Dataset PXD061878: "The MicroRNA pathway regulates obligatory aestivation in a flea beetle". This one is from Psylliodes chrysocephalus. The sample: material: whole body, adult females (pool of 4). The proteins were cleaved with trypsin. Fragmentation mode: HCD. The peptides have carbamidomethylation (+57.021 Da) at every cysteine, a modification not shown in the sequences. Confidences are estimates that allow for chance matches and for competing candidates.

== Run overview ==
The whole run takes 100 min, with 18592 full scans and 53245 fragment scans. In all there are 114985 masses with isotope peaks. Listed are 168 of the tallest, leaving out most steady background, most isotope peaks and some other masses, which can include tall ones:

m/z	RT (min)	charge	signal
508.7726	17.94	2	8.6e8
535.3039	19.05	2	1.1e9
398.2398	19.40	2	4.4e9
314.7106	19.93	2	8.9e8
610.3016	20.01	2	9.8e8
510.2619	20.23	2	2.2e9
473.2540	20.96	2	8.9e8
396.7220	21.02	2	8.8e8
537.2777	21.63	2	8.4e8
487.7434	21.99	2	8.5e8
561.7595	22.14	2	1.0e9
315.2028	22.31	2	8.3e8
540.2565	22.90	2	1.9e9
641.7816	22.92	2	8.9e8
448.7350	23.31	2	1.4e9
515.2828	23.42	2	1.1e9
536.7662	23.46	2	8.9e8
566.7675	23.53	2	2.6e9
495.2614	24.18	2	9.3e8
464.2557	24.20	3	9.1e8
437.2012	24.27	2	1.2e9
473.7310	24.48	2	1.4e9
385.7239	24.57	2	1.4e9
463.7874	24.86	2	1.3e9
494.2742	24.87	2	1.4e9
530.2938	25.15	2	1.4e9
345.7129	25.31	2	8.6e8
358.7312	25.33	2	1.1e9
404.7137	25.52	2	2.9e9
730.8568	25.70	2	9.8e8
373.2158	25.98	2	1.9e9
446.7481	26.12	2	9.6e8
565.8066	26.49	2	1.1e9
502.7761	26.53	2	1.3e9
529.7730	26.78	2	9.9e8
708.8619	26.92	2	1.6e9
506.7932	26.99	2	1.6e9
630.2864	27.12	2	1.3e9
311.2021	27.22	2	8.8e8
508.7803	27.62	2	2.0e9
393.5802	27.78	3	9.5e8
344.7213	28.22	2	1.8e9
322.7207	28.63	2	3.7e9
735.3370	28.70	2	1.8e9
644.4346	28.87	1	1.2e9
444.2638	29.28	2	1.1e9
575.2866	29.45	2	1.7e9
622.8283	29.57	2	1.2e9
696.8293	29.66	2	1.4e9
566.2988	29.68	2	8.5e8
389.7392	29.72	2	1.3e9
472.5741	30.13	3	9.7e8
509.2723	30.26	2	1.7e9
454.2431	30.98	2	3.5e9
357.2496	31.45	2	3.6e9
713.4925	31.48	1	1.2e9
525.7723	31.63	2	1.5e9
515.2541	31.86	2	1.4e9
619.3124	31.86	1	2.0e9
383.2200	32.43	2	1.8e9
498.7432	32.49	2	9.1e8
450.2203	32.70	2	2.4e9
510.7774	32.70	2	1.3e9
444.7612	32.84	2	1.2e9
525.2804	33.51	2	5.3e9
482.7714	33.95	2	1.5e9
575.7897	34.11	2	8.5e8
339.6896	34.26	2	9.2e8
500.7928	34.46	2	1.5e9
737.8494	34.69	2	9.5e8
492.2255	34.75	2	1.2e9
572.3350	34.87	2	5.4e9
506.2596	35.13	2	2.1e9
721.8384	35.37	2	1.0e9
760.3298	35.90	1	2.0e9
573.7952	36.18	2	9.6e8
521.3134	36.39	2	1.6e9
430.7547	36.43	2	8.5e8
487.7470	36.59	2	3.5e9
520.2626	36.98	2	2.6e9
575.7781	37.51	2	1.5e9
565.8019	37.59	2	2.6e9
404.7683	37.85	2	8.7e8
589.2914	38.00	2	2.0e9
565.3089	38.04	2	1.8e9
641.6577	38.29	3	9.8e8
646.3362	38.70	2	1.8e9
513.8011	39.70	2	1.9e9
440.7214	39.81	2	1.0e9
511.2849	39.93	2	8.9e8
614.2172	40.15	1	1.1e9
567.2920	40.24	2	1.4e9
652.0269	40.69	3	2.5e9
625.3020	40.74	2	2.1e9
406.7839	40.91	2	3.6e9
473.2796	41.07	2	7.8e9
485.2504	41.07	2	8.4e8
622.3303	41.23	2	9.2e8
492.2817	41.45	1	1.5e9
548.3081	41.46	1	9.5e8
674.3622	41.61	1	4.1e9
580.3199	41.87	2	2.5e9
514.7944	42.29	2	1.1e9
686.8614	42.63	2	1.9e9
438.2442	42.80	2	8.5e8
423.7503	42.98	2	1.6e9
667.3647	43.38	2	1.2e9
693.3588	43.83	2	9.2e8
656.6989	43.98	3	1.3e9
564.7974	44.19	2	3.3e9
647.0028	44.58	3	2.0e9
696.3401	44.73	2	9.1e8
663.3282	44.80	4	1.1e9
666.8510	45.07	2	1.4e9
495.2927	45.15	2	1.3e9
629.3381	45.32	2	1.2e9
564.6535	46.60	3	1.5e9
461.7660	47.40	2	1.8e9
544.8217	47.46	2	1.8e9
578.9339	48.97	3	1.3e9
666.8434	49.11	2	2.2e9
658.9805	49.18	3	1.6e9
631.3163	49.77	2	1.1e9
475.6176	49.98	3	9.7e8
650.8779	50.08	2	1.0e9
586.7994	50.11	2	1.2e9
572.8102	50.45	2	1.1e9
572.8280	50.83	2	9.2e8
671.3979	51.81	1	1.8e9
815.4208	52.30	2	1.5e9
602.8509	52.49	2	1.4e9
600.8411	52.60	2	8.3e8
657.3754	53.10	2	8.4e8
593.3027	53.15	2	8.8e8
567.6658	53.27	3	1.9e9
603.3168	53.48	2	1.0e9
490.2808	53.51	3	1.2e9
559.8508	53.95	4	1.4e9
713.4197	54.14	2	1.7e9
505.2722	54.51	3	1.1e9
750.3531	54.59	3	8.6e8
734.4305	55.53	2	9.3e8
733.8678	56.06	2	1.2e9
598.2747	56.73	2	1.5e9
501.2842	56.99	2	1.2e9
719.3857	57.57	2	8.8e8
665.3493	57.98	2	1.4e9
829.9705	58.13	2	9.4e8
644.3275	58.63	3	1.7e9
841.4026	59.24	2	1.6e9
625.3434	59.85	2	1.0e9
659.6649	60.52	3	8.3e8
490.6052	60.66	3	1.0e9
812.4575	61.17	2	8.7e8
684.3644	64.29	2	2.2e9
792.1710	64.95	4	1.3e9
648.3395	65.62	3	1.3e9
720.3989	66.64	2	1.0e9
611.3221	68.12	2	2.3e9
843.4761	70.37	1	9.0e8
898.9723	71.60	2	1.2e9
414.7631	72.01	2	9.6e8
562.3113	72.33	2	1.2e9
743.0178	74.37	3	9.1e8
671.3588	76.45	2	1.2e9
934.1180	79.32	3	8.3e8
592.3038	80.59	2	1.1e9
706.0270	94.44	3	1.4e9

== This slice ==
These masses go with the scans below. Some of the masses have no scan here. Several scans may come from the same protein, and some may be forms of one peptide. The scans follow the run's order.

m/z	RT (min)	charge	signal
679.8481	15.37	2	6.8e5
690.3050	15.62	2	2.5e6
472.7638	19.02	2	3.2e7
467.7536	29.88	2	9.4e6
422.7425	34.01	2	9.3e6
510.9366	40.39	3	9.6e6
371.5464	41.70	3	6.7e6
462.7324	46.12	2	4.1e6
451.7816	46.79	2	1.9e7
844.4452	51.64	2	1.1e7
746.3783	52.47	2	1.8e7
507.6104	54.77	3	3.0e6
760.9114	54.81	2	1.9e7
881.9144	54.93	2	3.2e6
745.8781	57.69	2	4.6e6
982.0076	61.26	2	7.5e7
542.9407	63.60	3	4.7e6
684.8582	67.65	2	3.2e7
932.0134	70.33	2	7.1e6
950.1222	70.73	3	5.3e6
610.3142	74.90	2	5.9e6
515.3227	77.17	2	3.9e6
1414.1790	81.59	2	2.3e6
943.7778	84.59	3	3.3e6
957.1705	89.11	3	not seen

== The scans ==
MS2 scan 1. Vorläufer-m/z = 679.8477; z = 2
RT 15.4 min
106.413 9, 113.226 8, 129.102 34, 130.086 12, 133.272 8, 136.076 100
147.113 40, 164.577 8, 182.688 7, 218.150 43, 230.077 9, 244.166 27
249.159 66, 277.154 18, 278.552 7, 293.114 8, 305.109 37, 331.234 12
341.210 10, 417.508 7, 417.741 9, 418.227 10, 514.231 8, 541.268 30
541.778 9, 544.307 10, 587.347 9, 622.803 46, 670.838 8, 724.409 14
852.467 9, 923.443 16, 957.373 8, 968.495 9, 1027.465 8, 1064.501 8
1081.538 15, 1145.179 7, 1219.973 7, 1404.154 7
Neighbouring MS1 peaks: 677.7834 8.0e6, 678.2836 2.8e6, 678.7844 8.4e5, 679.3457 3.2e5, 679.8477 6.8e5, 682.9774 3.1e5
Best hit: LYNDQHQQLAK with an M+1 precursor - firm, 99%
Explained peaks: immonium Y 136.076, a2 249.159, y10^2+ 622.803, y2 218.150, y1 147.113, y1-H2O 129.102, y9^2+ 541.268, b2 277.154, y9 1081.538, y6 724.409, y1-NH3 130.086, y3 331.234, y7-NH3^2+ 418.227, y5 587.347, int. ND 230.077, y7 852.467, b8^2+ 514.231, y9-NH3 1064.501, b8 1027.465, precursor-NH3^2+ 670.838

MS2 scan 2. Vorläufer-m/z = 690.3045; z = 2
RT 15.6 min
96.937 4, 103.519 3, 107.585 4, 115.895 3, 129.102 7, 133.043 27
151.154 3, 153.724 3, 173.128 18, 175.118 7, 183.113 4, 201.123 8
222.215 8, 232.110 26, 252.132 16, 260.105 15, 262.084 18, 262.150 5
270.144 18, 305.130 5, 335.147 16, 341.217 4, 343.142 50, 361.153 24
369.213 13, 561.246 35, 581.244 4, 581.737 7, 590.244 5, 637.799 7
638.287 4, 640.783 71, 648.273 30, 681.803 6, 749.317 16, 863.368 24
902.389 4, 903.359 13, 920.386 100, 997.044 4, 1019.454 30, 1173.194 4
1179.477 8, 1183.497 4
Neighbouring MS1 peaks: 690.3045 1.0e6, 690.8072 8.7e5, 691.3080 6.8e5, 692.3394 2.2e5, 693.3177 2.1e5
Best hit: VTCVGNTSPECR - firm, 99%
Explained peaks: y8 920.386, y11^2+ 640.783, b3-H2O 343.142, y4 561.246, y9 1019.454, y5 648.273, immonium C(cam) 133.043, int. CV-CO 232.110, y7 863.368, b3 361.153, a2 173.128, int. TC 262.084, y6 749.317, y2 335.147, int. CV 260.105, y8-NH3 903.359, y10 1179.477, b2 201.123, y1 175.118, y10-NH3^2+ 581.737, precursor-NH3^2+ 681.803, y10^2+ 590.244, y10-H2O^2+ 581.244, b2-H2O 183.113, y8-H2O 902.389

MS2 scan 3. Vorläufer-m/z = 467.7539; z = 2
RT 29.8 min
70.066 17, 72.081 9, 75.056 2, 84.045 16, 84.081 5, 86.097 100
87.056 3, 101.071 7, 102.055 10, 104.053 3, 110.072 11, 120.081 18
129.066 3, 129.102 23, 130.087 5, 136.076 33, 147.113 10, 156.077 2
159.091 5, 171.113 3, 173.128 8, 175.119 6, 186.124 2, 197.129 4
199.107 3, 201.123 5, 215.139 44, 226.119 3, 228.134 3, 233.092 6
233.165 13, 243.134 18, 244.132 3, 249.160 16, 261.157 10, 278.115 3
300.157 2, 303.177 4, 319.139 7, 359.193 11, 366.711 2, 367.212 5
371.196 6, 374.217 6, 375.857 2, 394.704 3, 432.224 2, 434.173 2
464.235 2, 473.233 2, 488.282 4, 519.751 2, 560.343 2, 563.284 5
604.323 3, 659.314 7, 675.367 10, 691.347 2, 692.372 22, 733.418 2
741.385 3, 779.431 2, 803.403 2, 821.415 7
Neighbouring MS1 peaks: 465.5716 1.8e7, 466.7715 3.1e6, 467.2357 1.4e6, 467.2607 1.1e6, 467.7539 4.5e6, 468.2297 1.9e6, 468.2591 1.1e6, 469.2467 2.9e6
Best hit: LEGFNLNK - firm, 99%
Explained peaks: immonium L/I 86.097, a2 215.139, y1-H2O 129.102, y6 692.372, b2 243.134, immonium F 120.081, immonium E-H2O 84.045, y2 261.157, y1 147.113, immonium E 102.055, y7 821.415, int. GFN 319.139, y1-NH3 130.087, immonium K-NH3 84.081, y4 488.282, immonium N 87.056, y2-NH3 244.132, int. NL 228.134, b3 300.157, int. GFNL 432.224, y7-H2O 803.403

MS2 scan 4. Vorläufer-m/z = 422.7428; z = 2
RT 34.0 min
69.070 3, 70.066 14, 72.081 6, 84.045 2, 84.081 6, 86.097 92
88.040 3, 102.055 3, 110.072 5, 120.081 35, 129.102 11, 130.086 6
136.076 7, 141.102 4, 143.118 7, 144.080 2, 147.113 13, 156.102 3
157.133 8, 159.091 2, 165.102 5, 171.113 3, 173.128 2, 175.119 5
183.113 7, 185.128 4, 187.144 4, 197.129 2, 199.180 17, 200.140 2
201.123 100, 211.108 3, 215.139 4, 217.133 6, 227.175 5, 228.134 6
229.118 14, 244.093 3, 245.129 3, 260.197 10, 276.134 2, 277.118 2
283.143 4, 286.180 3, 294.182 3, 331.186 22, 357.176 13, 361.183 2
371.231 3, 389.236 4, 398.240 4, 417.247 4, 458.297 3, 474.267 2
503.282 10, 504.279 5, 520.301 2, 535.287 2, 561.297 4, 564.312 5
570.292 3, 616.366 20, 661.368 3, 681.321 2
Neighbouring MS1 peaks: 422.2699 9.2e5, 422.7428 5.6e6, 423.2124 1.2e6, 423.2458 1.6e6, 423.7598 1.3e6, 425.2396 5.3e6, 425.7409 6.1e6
Best hit: DIINEIK - good, 95%
Explained peaks: a2 201.123, immonium L/I 86.097, y5 616.366, int. II-CO 199.180, b2 229.118, y1 147.113, int. INE 357.176, y1-H2O 129.102, y4 503.282, y2 260.197, y1-NH3 130.086, immonium K-NH3 84.081, int. IN 228.134, int. II 227.175, y3 389.236, int. NE 244.093, a1 88.040, b2-H2O 211.108, immonium E 102.055, y3-H2O 371.231, int. IN-CO 200.140, immonium E-H2O 84.045

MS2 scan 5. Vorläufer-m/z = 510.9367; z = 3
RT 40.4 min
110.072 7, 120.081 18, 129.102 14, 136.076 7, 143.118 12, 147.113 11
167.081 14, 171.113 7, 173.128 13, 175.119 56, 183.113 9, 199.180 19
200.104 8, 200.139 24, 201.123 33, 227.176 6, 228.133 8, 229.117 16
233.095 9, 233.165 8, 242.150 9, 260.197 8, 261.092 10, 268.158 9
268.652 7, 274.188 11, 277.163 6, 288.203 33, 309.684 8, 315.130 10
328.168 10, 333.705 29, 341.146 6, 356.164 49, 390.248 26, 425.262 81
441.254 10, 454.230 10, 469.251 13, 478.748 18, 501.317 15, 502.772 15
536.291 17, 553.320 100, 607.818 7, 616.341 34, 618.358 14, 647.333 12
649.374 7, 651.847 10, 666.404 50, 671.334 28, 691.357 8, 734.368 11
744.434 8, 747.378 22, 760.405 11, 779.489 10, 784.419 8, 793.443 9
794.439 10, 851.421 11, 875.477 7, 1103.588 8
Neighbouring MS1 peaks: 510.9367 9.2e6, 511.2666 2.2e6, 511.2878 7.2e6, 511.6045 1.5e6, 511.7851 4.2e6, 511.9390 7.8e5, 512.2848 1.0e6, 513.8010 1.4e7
Best hit: PENLVVSTSCGLVR - fair, 65%
Explained peaks: y1 175.119, y2 274.188, b4 454.230, y6 691.357, b3 341.146

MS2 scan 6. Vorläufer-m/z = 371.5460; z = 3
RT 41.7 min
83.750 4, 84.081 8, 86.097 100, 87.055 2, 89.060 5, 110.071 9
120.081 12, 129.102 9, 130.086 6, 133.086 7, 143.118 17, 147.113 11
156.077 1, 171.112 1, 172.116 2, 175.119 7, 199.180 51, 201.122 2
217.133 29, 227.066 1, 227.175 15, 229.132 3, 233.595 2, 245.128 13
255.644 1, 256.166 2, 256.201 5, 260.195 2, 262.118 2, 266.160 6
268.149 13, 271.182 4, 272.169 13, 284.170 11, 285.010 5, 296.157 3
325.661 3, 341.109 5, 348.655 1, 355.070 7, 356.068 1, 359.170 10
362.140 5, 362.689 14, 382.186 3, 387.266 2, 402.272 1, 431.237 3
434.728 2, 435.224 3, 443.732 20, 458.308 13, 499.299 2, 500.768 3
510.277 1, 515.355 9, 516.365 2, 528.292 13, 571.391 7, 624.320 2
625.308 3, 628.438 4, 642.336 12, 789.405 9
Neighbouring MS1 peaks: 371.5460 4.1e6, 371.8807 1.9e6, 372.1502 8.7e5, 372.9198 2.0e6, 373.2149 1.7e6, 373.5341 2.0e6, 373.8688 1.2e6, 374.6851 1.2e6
Best hit: ILPFNPFHK - firm, 99%
Explained peaks: immonium L/I 86.097, a2 199.180, int. PF-CO 217.133, y7^2+ 443.732, b2 227.175, int. PF 245.128, y4 528.292, immonium F 120.081, y5 642.336, y1 147.113, y2 284.170, int. PFN 359.170, immonium H 110.071, y1-H2O 129.102, y6 789.405, immonium K-NH3 84.081, y1-NH3 130.086, y2-H2O 266.160, y7^3+ 296.157, y3 431.237, y7-NH3^2+ 435.224, y5-NH3 625.308, int. PFH 382.186, int. FN 262.118, immonium N 87.055

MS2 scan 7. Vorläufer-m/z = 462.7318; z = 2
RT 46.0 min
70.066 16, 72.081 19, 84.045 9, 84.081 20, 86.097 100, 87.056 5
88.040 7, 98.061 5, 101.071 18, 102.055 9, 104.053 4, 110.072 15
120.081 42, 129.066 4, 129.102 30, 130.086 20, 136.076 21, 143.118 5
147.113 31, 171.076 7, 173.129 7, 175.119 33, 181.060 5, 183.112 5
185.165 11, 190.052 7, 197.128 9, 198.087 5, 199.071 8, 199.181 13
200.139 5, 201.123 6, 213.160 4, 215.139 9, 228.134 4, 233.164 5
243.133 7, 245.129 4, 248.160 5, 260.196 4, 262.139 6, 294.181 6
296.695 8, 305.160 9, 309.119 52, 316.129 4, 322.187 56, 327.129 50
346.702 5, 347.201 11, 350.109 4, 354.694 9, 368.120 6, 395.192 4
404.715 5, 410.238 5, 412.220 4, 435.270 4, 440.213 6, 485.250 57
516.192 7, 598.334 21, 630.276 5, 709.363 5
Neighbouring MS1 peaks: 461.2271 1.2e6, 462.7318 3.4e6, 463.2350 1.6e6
Best hit: (-17.03)-QSQLYFR - firm, 99%
Explained peaks: immonium L/I 86.097, y3 485.250, y2 322.187, b3-H2O 309.119, b3 327.129, immonium F 120.081, y1 175.119, y4 598.334, immonium Y 136.076, immonium Q 101.071, a1 84.045, y2-NH3 305.160, b2 199.071, a2 171.076, b4 440.213, b2-H2O 181.060, y5-NH3 709.363, a4 412.220

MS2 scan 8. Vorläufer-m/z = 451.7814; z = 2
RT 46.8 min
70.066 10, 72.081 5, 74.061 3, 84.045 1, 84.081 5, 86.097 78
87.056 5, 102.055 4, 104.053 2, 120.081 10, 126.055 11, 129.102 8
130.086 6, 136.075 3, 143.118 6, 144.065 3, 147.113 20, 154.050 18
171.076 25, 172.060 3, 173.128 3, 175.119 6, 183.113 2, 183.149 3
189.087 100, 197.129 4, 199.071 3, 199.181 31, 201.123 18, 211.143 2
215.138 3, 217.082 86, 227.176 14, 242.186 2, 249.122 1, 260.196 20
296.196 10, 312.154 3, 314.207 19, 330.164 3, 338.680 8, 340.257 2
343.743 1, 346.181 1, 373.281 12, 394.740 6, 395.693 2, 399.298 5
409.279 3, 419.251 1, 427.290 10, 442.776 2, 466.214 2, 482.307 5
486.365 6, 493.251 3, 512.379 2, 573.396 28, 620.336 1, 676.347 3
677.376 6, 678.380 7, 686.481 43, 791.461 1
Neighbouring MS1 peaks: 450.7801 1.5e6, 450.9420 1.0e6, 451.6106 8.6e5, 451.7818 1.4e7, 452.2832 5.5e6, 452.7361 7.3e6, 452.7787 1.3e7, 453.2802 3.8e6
Best hit: SELSLLLK - firm, 99%
Explained peaks: a2 189.087, b2 217.082, immonium L/I 86.097, y6 686.481, int. LL-CO 199.181, y5 573.396, y2 260.196, y1 147.113, int. LSL 314.207, int. LS 201.123, int. LL 227.176, y3 373.281, int. LSL-H2O 296.196, int. LSLL 427.290, y1-H2O 129.102, y1-NH3 130.086, y4 486.365, immonium K-NH3 84.081, immonium E 102.055, int. LS-CO 173.128, b3 330.164, b2-H2O 199.071, b3-H2O 312.154, y2-H2O 242.186, int. LLL 340.257, precursor-H2O^2+ 442.776, int. LS-H2O 183.113, immonium E-H2O 84.045, y6^2+ 343.743

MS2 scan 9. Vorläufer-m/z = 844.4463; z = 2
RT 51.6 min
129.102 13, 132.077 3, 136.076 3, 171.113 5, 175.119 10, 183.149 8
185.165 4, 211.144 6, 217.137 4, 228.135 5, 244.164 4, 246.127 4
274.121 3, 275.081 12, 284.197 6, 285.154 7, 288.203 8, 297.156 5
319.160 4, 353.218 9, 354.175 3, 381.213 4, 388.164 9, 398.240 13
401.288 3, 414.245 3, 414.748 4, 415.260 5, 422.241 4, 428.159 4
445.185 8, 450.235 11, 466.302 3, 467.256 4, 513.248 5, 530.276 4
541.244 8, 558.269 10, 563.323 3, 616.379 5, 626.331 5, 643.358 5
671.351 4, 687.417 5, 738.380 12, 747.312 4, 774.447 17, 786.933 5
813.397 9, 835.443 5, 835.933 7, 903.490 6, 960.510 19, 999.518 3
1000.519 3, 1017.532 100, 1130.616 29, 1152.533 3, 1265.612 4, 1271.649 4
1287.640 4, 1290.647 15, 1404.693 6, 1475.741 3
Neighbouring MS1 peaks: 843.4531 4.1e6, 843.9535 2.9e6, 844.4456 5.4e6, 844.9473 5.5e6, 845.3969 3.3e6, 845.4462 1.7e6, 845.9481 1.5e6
Best hit: LGLNCIGGESANTILR - firm, 99%
Explained peaks: y10 1017.532, y11 1130.616, y9 960.510, y7 774.447, y12 1290.647, b4 398.240, int. NC 275.081, b5 558.269, y1 175.119, int. LNC 388.164, y2 288.203, b5-NH3 541.244, int. GLNC 445.185, precursor-NH3^2+ 835.933, int. GLN 285.154, y8 903.490, y13 1404.693, b3 284.197, int. LN 228.135, b2 171.113, y6 687.417, a6 643.358, y5 616.379, precursor-H2O^2+ 835.443, int. CI-CO 246.127, a5 530.276, b6 671.351, b4-NH3 381.213, int. CI 274.121, y10-H2O isotope 1000.519, y3 401.288, y10-H2O 999.518

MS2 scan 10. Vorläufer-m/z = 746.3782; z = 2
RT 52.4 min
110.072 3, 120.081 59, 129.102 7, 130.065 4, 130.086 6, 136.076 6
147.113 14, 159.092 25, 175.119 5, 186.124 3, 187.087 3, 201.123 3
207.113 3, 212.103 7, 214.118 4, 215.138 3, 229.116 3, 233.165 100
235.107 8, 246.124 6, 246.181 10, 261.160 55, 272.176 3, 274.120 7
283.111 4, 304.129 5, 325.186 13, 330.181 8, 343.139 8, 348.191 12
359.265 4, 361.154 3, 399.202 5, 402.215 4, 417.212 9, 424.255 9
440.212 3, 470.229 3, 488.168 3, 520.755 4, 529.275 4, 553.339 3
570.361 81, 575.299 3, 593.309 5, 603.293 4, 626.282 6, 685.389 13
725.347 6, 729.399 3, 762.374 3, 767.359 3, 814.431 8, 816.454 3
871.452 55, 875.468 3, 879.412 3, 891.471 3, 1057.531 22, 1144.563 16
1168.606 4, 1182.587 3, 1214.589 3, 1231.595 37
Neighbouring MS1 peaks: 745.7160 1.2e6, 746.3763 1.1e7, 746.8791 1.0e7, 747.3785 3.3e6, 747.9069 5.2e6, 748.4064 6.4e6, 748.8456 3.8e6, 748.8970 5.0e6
Best hit: LFSSWGEDPNLVK - firm, 99%
Explained peaks: a2 233.165, y5 570.361, immonium F 120.081, b2 261.160, y8 871.452, y11 1231.595, immonium W 159.092, y9 1057.531, y10 1144.563, y1 147.113, int. PNL 325.186, y6 685.389, b3 348.191, y2 246.181, b4-H2O 417.212, int. PNLV 424.255, b3-H2O 330.181, y7 814.431, int. FS 235.107, int. PN 212.103, y1-H2O 129.102, int. SW 274.120, y1-NH3 130.086, int. SW-CO 246.124, y7-NH3^2+ 399.202, y9-NH3^2+ 520.755, y3 359.265, b5-H2O 603.293, int. DPNL 440.212, y5-NH3 553.339, int. FS-CO 207.113

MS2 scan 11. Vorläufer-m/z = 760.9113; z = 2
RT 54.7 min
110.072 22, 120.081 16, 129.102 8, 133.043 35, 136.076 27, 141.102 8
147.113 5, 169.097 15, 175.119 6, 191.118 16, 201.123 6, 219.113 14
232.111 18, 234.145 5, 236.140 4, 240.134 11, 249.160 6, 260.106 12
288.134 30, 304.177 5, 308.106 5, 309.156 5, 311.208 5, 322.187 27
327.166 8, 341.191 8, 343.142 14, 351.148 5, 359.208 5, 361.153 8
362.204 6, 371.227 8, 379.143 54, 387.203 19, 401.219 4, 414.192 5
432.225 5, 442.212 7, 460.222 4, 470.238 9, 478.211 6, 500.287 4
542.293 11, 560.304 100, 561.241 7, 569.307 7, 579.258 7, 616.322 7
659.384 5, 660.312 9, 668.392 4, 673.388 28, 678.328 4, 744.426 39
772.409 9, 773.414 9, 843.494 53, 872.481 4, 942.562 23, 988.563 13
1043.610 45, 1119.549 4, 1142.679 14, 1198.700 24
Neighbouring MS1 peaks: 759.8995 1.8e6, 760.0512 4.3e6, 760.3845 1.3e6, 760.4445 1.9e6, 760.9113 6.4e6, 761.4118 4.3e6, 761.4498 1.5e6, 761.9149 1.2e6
Best hit: AFCVTVVALPTQSK - firm, 99%
Explained peaks: y5 560.304, b3 379.143, y8 843.494, y10 1043.610, y7 744.426, immonium C(cam) 133.043, y6 673.388, y9 942.562, int. CV-CO 232.111, immonium F 120.081, a2 191.118, b2 219.113, y11 1142.679, int. CVT-H2O 343.142, int. CV 260.106, y5-H2O 542.293, b6-H2O 660.312, int. CVT 361.153, y1-H2O 129.102, int. TVVA 371.227, int. PTQ 327.166, b5 579.258, y3 362.204, int. VT 201.123, b4 478.211, y2 234.145, int. PTQ-H2O 309.156, y1 147.113, int. FC 308.106, a3 351.148, b6 678.328, int. CVTV 460.222

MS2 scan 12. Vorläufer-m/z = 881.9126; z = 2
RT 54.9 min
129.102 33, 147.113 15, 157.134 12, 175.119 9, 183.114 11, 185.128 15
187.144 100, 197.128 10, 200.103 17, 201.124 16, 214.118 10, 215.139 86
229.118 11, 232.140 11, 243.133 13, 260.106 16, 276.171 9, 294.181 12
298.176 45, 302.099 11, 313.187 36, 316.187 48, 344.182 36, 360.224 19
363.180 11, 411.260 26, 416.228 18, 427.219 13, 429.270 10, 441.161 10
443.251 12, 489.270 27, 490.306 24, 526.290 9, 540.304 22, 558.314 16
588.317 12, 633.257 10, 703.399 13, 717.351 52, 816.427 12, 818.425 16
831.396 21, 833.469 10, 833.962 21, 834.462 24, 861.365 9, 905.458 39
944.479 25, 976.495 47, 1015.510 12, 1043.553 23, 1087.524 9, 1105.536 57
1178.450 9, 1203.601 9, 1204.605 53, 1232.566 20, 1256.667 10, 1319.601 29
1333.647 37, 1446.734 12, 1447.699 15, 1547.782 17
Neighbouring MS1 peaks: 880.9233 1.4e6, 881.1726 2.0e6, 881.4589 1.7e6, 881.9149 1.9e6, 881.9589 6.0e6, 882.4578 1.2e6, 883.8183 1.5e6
Best hit: AIMQSGCALNPWAMGR - good, 95%
Explained peaks: y6 717.351, y12 1319.601, y8 944.479, y7 831.396, y11 1232.566, b2 185.128, a2 157.134, y9 1015.510, y2 232.140, y3 363.180, y1 175.119
Probable co-eluting peptide: TITLEVEASDTIENVK, 2+, precursor 881.46. Ions: y1 147.113, b2 215.139, b3 316.187, y3 360.224, b4 429.270, y4 489.270, b5 558.314, y6 703.399, y7 818.425, y8 905.458, y9 976.495, y10 1105.536, y11 1204.605, y12 1333.647, y13 1446.734, y14 1547.782

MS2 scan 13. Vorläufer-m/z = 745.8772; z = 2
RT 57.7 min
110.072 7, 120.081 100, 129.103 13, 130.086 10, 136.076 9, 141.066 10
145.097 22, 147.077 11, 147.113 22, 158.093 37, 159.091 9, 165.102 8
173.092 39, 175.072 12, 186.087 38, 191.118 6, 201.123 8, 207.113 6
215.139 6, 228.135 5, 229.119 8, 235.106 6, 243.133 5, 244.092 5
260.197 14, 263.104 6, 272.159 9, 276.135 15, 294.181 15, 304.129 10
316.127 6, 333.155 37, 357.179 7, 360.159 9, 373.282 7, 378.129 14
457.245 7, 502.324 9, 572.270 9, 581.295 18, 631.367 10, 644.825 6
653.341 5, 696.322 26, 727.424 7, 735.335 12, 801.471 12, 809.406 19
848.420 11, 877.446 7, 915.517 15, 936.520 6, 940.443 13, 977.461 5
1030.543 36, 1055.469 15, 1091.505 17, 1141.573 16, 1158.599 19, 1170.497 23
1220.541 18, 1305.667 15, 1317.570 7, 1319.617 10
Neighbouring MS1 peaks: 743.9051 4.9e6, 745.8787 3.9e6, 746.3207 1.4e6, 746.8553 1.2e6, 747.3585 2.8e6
Best hit: NAFQDNGLEEILK - firm, 99%
Explained peaks: immonium F 120.081, b2 186.087, b3 333.155, a2 158.093, y9 1030.543, y1 147.113, y10 1158.599, y10-NH3 1141.573, int. FQ 276.135, y11 1305.667, y8 915.517, y2 260.197, y1-H2O 129.103, y7 801.471, y1-NH3 130.086, y5 631.367, y4 502.324, y3 373.282, y6-NH3 727.424, int. LE-CO 215.139, b3-NH3 316.127, y11-NH3^2+ 644.825, y11^2+ 653.341, int. QD 244.092, int. LE 243.133

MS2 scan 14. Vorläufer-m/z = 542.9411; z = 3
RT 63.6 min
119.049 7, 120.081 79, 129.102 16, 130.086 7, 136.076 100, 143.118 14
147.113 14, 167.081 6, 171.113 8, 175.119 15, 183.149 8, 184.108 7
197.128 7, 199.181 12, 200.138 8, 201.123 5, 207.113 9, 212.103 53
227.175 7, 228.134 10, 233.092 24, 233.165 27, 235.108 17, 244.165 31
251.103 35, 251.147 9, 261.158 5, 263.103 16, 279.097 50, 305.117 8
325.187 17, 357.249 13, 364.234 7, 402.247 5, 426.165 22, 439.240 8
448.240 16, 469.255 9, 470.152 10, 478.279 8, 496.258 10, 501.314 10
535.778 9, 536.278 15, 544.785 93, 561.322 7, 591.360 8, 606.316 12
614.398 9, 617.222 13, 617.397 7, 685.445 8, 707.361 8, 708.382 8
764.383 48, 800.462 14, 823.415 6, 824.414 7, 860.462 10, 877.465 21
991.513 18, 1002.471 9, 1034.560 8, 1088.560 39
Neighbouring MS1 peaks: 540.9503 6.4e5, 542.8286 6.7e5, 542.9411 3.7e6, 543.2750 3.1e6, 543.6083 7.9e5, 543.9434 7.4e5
Best hit: YDFIPNIGTHFFR - firm, 99%
Explained peaks: immonium Y 136.076, y9^2+ 544.785, immonium F 120.081, int. PN 212.103, b2 279.097, y6 764.383, y9 1088.560, a2 251.103, int. FI-CO 233.165, b3 426.165, y7 877.465, y8 991.513, int. DF-CO 235.108, int. IPN 325.187, int. DF 263.103, y1 175.119, int. IG-CO 143.118, y4 606.316, int. NI 228.134, y8^2+ 496.258, y3 469.255, y9-H2O^2+ 535.778, int. IG 171.113, y7^2+ 439.240, int. NI-CO 200.138, y5 707.361, int. PN-CO 184.108, int. FI 261.158

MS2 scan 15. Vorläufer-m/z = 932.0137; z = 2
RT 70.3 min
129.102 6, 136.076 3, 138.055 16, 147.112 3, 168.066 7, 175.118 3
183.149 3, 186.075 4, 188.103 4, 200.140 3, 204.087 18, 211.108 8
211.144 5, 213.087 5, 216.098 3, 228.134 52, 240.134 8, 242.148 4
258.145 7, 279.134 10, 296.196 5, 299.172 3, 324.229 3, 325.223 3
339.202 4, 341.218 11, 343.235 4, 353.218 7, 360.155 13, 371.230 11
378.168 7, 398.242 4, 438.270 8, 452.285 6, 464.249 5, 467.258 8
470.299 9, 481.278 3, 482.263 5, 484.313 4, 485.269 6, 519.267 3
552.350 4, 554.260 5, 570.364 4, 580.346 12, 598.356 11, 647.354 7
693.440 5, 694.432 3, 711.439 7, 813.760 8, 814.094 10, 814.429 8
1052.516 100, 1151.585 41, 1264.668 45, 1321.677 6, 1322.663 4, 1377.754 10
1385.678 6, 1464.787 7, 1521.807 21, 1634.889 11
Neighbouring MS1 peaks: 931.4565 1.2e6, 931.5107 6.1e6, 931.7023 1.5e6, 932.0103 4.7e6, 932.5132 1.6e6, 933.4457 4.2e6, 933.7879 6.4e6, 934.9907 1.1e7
Best hit: VQIGSIIVPTTYAGTWR with an M+1 precursor - firm, 99%
Explained peaks: y9 1052.516, b2 228.134, y11 1264.668, y10 1151.585, y14 1521.807, b6-H2O 580.346, y15 1634.889, b6 598.356, b3 341.218, int. IGSI 371.230, y12 1377.754, b2-NH3 211.108, b5-H2O 467.258, int. IGS-H2O 240.134, b7 711.439, int. IGS 258.145, y13 1464.787, b5 485.269, a6 570.364, b4 398.242, int. QI 242.148, y1 175.118, immonium Y 136.076, y4 519.267, int. QIG 299.172, a2 200.140

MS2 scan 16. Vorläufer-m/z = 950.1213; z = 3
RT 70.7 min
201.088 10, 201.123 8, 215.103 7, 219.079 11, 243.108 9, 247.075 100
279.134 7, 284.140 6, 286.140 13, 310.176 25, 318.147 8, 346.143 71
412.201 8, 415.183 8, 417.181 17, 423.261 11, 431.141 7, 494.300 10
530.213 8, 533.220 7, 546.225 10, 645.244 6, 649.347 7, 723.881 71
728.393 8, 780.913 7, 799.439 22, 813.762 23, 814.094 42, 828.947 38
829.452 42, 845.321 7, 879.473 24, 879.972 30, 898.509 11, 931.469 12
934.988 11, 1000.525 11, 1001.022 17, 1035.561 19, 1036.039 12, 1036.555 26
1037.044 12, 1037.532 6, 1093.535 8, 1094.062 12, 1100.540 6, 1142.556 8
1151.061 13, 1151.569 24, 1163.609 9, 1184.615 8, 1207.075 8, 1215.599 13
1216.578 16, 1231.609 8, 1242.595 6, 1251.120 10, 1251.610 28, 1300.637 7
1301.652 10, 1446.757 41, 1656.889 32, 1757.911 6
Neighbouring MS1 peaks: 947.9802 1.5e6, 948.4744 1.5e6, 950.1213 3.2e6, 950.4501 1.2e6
Best hit: MDVAEDDANQSP(+15.99)LPWQHVASFALYK - good, 90%
Explained peaks: b2 247.075, y12^2+ 723.881, b3 346.143, y12 1446.757, y2 310.176, y7 799.439, y9 1035.561, b4 417.181, y21^2+ 1216.578, int. DVA 286.140, y18^2+ 1037.044, a2 219.079, y8 898.509, y3 423.261, y23^2+ 1301.652, b5 546.225, y4 494.300, int. AE 201.088, y10 1163.609, int. NQ 243.108, int. PWQ 412.201, int. DVAE 415.183, y6 728.393, a3 318.147, int. DV 215.103, int. AEDD 431.141, int. PW 284.140

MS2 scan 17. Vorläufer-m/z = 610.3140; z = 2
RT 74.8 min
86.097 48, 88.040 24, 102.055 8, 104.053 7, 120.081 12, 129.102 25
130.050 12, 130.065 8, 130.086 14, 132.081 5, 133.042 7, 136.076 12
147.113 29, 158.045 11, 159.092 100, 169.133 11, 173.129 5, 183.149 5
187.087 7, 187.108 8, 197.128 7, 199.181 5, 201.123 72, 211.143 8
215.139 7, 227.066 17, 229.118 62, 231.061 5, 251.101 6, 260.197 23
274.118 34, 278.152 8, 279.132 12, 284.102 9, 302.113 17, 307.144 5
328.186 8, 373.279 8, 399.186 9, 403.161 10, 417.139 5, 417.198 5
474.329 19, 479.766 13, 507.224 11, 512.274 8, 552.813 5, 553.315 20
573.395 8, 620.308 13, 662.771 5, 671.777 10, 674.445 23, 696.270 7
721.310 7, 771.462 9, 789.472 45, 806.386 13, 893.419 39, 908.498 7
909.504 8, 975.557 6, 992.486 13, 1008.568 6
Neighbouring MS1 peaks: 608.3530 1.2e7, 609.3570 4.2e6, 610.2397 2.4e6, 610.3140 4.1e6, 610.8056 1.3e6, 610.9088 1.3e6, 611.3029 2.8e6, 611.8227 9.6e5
Best hit: (+42.01)-SDWDTVTILK - firm, 99%
Explained peaks: immonium W 159.092, immonium L/I 86.097, y7 789.472, y1 147.113, y1-H2O 129.102, immonium D 88.040, y2 260.197, y6 674.445, y4 474.329, b2-H2O 227.066, y1-NH3 130.086, y8-NH3^2+ 479.766, b1 130.050, a3 403.161, y7-H2O 771.462, y5 573.395, y3 373.279, a1 102.055, y8 975.557, int. DTVT 417.198, int. DWD 417.139
Probable co-eluting peptide: DLVSWINDMK, 2+, precursor 610.80. Ions: b2 229.118, y2 278.152, b3 328.186, y4 507.224, y5 620.308, y6 806.386, y7 893.419, y8 992.486

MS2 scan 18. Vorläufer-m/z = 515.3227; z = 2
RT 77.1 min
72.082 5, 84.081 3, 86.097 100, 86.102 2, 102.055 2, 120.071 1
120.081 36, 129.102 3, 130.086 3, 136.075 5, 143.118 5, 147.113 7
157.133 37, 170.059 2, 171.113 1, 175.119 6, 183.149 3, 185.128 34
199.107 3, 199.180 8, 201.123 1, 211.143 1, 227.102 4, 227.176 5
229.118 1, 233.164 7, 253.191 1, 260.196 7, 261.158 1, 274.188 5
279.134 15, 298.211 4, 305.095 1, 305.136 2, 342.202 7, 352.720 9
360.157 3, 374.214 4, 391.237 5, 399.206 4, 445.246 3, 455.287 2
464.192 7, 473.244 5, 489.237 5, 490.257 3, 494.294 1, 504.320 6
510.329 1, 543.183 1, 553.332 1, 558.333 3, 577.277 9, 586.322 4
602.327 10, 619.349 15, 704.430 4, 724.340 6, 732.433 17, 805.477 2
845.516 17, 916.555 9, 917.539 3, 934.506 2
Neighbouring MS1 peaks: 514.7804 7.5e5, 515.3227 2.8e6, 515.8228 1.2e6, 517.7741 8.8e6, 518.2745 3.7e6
Best hit: LALLDLMLK - firm, 99%
Explained peaks: immonium L/I 86.097, a2 157.133, b2 185.128, y6 732.433, y7 845.516, y5 619.349, y5-NH3 602.327, y8 916.555, int. LL-CO 199.180, y2 260.196, int. LLD 342.202, y1 147.113, y4 504.320, int. LDLM 473.244, int. LL 227.176, y3 391.237, b3 298.211, y3-NH3 374.214, y1-H2O 129.102, int. DLM 360.157, y1-NH3 130.086, immonium K-NH3 84.081, int. LLDL 455.287, int. LD 229.118, int. LD-CO 201.123

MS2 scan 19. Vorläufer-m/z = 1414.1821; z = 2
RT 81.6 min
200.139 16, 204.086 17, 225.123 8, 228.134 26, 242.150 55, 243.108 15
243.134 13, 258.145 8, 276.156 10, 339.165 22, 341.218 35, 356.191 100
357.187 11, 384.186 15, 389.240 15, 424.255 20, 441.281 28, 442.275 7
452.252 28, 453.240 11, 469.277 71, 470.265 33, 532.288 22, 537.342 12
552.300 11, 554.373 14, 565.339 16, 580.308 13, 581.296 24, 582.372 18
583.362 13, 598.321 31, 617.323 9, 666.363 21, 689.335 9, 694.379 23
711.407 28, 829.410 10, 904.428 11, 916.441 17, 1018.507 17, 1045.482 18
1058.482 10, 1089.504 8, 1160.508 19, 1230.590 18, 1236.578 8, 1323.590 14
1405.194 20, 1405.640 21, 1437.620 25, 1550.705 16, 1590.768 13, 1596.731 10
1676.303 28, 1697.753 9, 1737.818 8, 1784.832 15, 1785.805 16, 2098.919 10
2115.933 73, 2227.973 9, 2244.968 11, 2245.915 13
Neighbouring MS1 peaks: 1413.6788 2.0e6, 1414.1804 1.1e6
Best hit: LQNLLEPSFSFLNYDESYNYIEK with an M+1 precursor - firm, 99%
Explained peaks: b3 356.191, y17 2115.933, b4 469.277, b2 242.150, int. NLL 341.218, a4 441.281, b4-NH3 452.252, b6 711.407, int. NL 228.134, y11 1437.620, b6-NH3 694.379, b3-NH3 339.165, y9 1160.508, b5 582.372, y8 1045.482, y7 916.441, int. NL-CO 200.139, y12 1550.705, b5-NH3 565.339, y3 389.240, y14 1784.832, int. QN 243.108, y10 1323.590, int. LE 243.134, y18 2244.968, y4 552.300, y6 829.410, y17-NH3 2098.919, y2 276.156, y17^2+ 1058.482, y13 1697.753, y18-NH3 2227.973, y2-H2O 258.145, b2-NH3 225.123

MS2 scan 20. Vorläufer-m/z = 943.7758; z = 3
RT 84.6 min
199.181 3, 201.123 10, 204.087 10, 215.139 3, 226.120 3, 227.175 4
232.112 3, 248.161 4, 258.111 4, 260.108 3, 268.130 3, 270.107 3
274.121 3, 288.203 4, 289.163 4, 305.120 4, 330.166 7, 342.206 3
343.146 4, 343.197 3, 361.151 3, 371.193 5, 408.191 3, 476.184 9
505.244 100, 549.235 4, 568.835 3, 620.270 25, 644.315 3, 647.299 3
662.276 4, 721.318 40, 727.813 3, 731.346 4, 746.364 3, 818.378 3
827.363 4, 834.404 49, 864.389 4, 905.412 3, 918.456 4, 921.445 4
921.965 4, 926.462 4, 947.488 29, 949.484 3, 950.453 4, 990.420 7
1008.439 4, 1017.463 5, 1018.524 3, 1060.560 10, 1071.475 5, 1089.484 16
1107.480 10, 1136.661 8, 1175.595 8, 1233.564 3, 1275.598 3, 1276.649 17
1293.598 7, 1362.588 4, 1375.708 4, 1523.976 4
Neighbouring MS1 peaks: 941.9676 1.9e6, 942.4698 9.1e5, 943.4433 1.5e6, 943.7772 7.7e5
Best hit: TSSLCLSDGSVWCVTDLLLTDPCTK with an M+1 precursor - firm, 99%
Explained peaks: y4 505.244, y7 834.404, y6 721.318, y8 947.488, y5 620.270, y11 1276.649, b11-H2O 1089.484, y9 1060.560, int. SL 201.123, int. CLSD 476.184, y10 1175.595, b12 1293.598, int. TDL 330.166, b10-H2O 990.420, b4-H2O 371.193, b3-H2O 258.111, b7-H2O 731.346, int. SLC-H2O 343.146, int. LL 227.175, y12 1375.708, b8 864.389, b10 1008.439, b5 549.235, y2 248.161, int. CV 260.108, int. CV-CO 232.112, int. SLC 361.151, b6-H2O 644.315, int. LC 274.121, y3 408.191, int. LT 215.139, int. LL-CO 199.181, int. DLL 342.206

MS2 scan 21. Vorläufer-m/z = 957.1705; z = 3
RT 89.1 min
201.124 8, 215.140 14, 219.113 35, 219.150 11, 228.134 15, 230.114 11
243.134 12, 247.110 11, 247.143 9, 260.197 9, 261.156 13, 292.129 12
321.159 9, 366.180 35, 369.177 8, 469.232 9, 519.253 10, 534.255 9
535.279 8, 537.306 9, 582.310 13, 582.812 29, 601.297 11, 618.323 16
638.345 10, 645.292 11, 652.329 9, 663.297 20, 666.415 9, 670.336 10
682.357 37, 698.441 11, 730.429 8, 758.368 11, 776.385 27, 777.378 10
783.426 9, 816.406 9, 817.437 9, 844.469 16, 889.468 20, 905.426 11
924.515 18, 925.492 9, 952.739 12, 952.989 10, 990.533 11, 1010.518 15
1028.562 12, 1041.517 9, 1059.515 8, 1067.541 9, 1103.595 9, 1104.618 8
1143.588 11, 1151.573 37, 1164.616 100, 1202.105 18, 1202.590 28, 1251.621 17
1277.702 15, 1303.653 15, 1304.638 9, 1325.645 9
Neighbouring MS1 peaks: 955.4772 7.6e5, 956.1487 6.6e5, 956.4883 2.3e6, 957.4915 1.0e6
Best hit: EIYQEIISTIGDTQLPSYSDLLELK with an M+1 precursor - good, 90%
Explained peaks: y10 1164.616, y10^2+ 582.812, b6 776.385, b5 663.297, b7 889.468, y11 1277.702, a2 215.140, b2 243.134, b5-H2O 645.292, b6-H2O 758.368, b4 534.255, y20^2+ 1103.595, y2 260.197, y6 730.429

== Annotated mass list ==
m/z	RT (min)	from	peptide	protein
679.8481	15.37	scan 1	LYNDQHQQLAK with an M+1 precursor	W2 domain-containing protein (A0A9P0DA29)
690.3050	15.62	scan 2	VTCVGNTSPECR	Uncharacterized protein (A0A9P0CUI4)
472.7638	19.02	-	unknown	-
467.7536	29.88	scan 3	LEGFNLNK	Enoyl-[acyl-carrier-protein] reductase, mitochondrial (A0A9P0D8H7)
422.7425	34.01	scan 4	DIINEIK	W2 domain-containing protein (A0A9P0DA29)
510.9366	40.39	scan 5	PENLVVSTSCGLVR (uncertain)	Carboxylic ester hydrolase (A0A9P0G9G0), if the peptide is right
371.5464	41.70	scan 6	ILPFNPFHK	Carboxylic ester hydrolase (A0A9P0G9G0)
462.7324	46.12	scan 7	(-17.03)-QSQLYFR	W2 domain-containing protein (A0A9P0DA29)
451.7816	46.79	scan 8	SELSLLLK	W2 domain-containing protein (A0A9P0DA29)
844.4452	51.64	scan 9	LGLNCIGGESANTILR	Enoyl-[acyl-carrier-protein] reductase, mitochondrial (A0A9P0D8H7)
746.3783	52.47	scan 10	LFSSWGEDPNLVK	DRBM domain-containing protein (A0A9P0D1H4)
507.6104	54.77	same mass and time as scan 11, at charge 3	AFCVTVVALPTQSK	Uncharacterized protein (A0A9P0CUI4)
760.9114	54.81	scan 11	AFCVTVVALPTQSK	Uncharacterized protein (A0A9P0CUI4)
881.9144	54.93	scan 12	AIMQSGCALNPWAMGR	Carboxylic ester hydrolase (A0A9P0G9G0)
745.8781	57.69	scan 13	NAFQDNGLEEILK	W2 domain-containing protein (A0A9P0DA29)
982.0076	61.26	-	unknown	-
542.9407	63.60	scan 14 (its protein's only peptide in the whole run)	YDFIPNIGTHFFR	Mitochondrial chaperone BCS1 (A0A9P0D2R5) (rests on one peptide)
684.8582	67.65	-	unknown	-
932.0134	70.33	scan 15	VQIGSIIVPTTYAGTWR with an M+1 precursor	Enoyl-[acyl-carrier-protein] reductase, mitochondrial (A0A9P0D8H7)
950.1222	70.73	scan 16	MDVAEDDANQSP(+15.99)LPWQHVASFALYK	DRBM domain-containing protein (A0A9P0D1H4)
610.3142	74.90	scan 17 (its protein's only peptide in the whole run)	(+42.01)-SDWDTVTILK	HTH cro/C1-type domain-containing protein (A0A9P0CUF9) (rests on one peptide)
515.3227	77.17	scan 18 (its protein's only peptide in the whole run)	LALLDLMLK	Cytochrome P450 (A0A9P0CJ85) (rests on one peptide)
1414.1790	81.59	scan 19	LQNLLEPSFSFLNYDESYNYIEK with an M+1 precursor	Uncharacterized protein (A0A9P0CUI4)
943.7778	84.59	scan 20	TSSLCLSDGSVWCVTDLLLTDPCTK with an M+1 precursor	Uncharacterized protein (A0A9P0CUI4)
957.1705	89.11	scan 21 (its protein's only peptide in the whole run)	EIYQEIISTIGDTQLPSYSDLLELK with an M+1 precursor	Cytochrome P450 (A0A9P0CJ85) (rests on one peptide)

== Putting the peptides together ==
- Scans 1, 4, 7, 8 and 13: 5 peptides of W2 domain-containing protein (PSYICH_LOCUS12774, A0A9P0DA29). These scans cover residues 228-258, 277-283 and 341-348 of its 422 residues.
- Scans 2, 11, 19 and 20: 4 peptides of Uncharacterized protein (PSYICH_LOCUS5812, A0A9P0CUI4). These scans cover residues 638-649, 690-703, 743-765 and 1035-1059 of its 1175 residues.
- Scans 3, 9 and 15: 3 peptides of Enoyl-[acyl-carrier-protein] reductase, mitochondrial (PSYICH_LOCUS12190, A0A9P0D8H7). These scans cover residues 78-94, 213-228 and 261-268 of its 337 residues.
- Scans 6 and 12: 2 peptides of Carboxylic ester hydrolase (PSYICH_LOCUS2769, A0A9P0G9G0). These scans cover residues 214-229 and 448-456 of its 571 residues. Scan 5 may belong here too.
- Scans 10 and 16: 2 peptides of DRBM domain-containing protein (PSYICH_LOCUS13007, A0A9P0D1H4). These scans cover residues 288-325 of its 429 residues.
- Scans 18 and 21: 2 peptides of Cytochrome P450 (PSYICH_LOCUS1718, A0A9P0CJ85). These scans cover residues 271-279 and 327-351 of its 494 residues.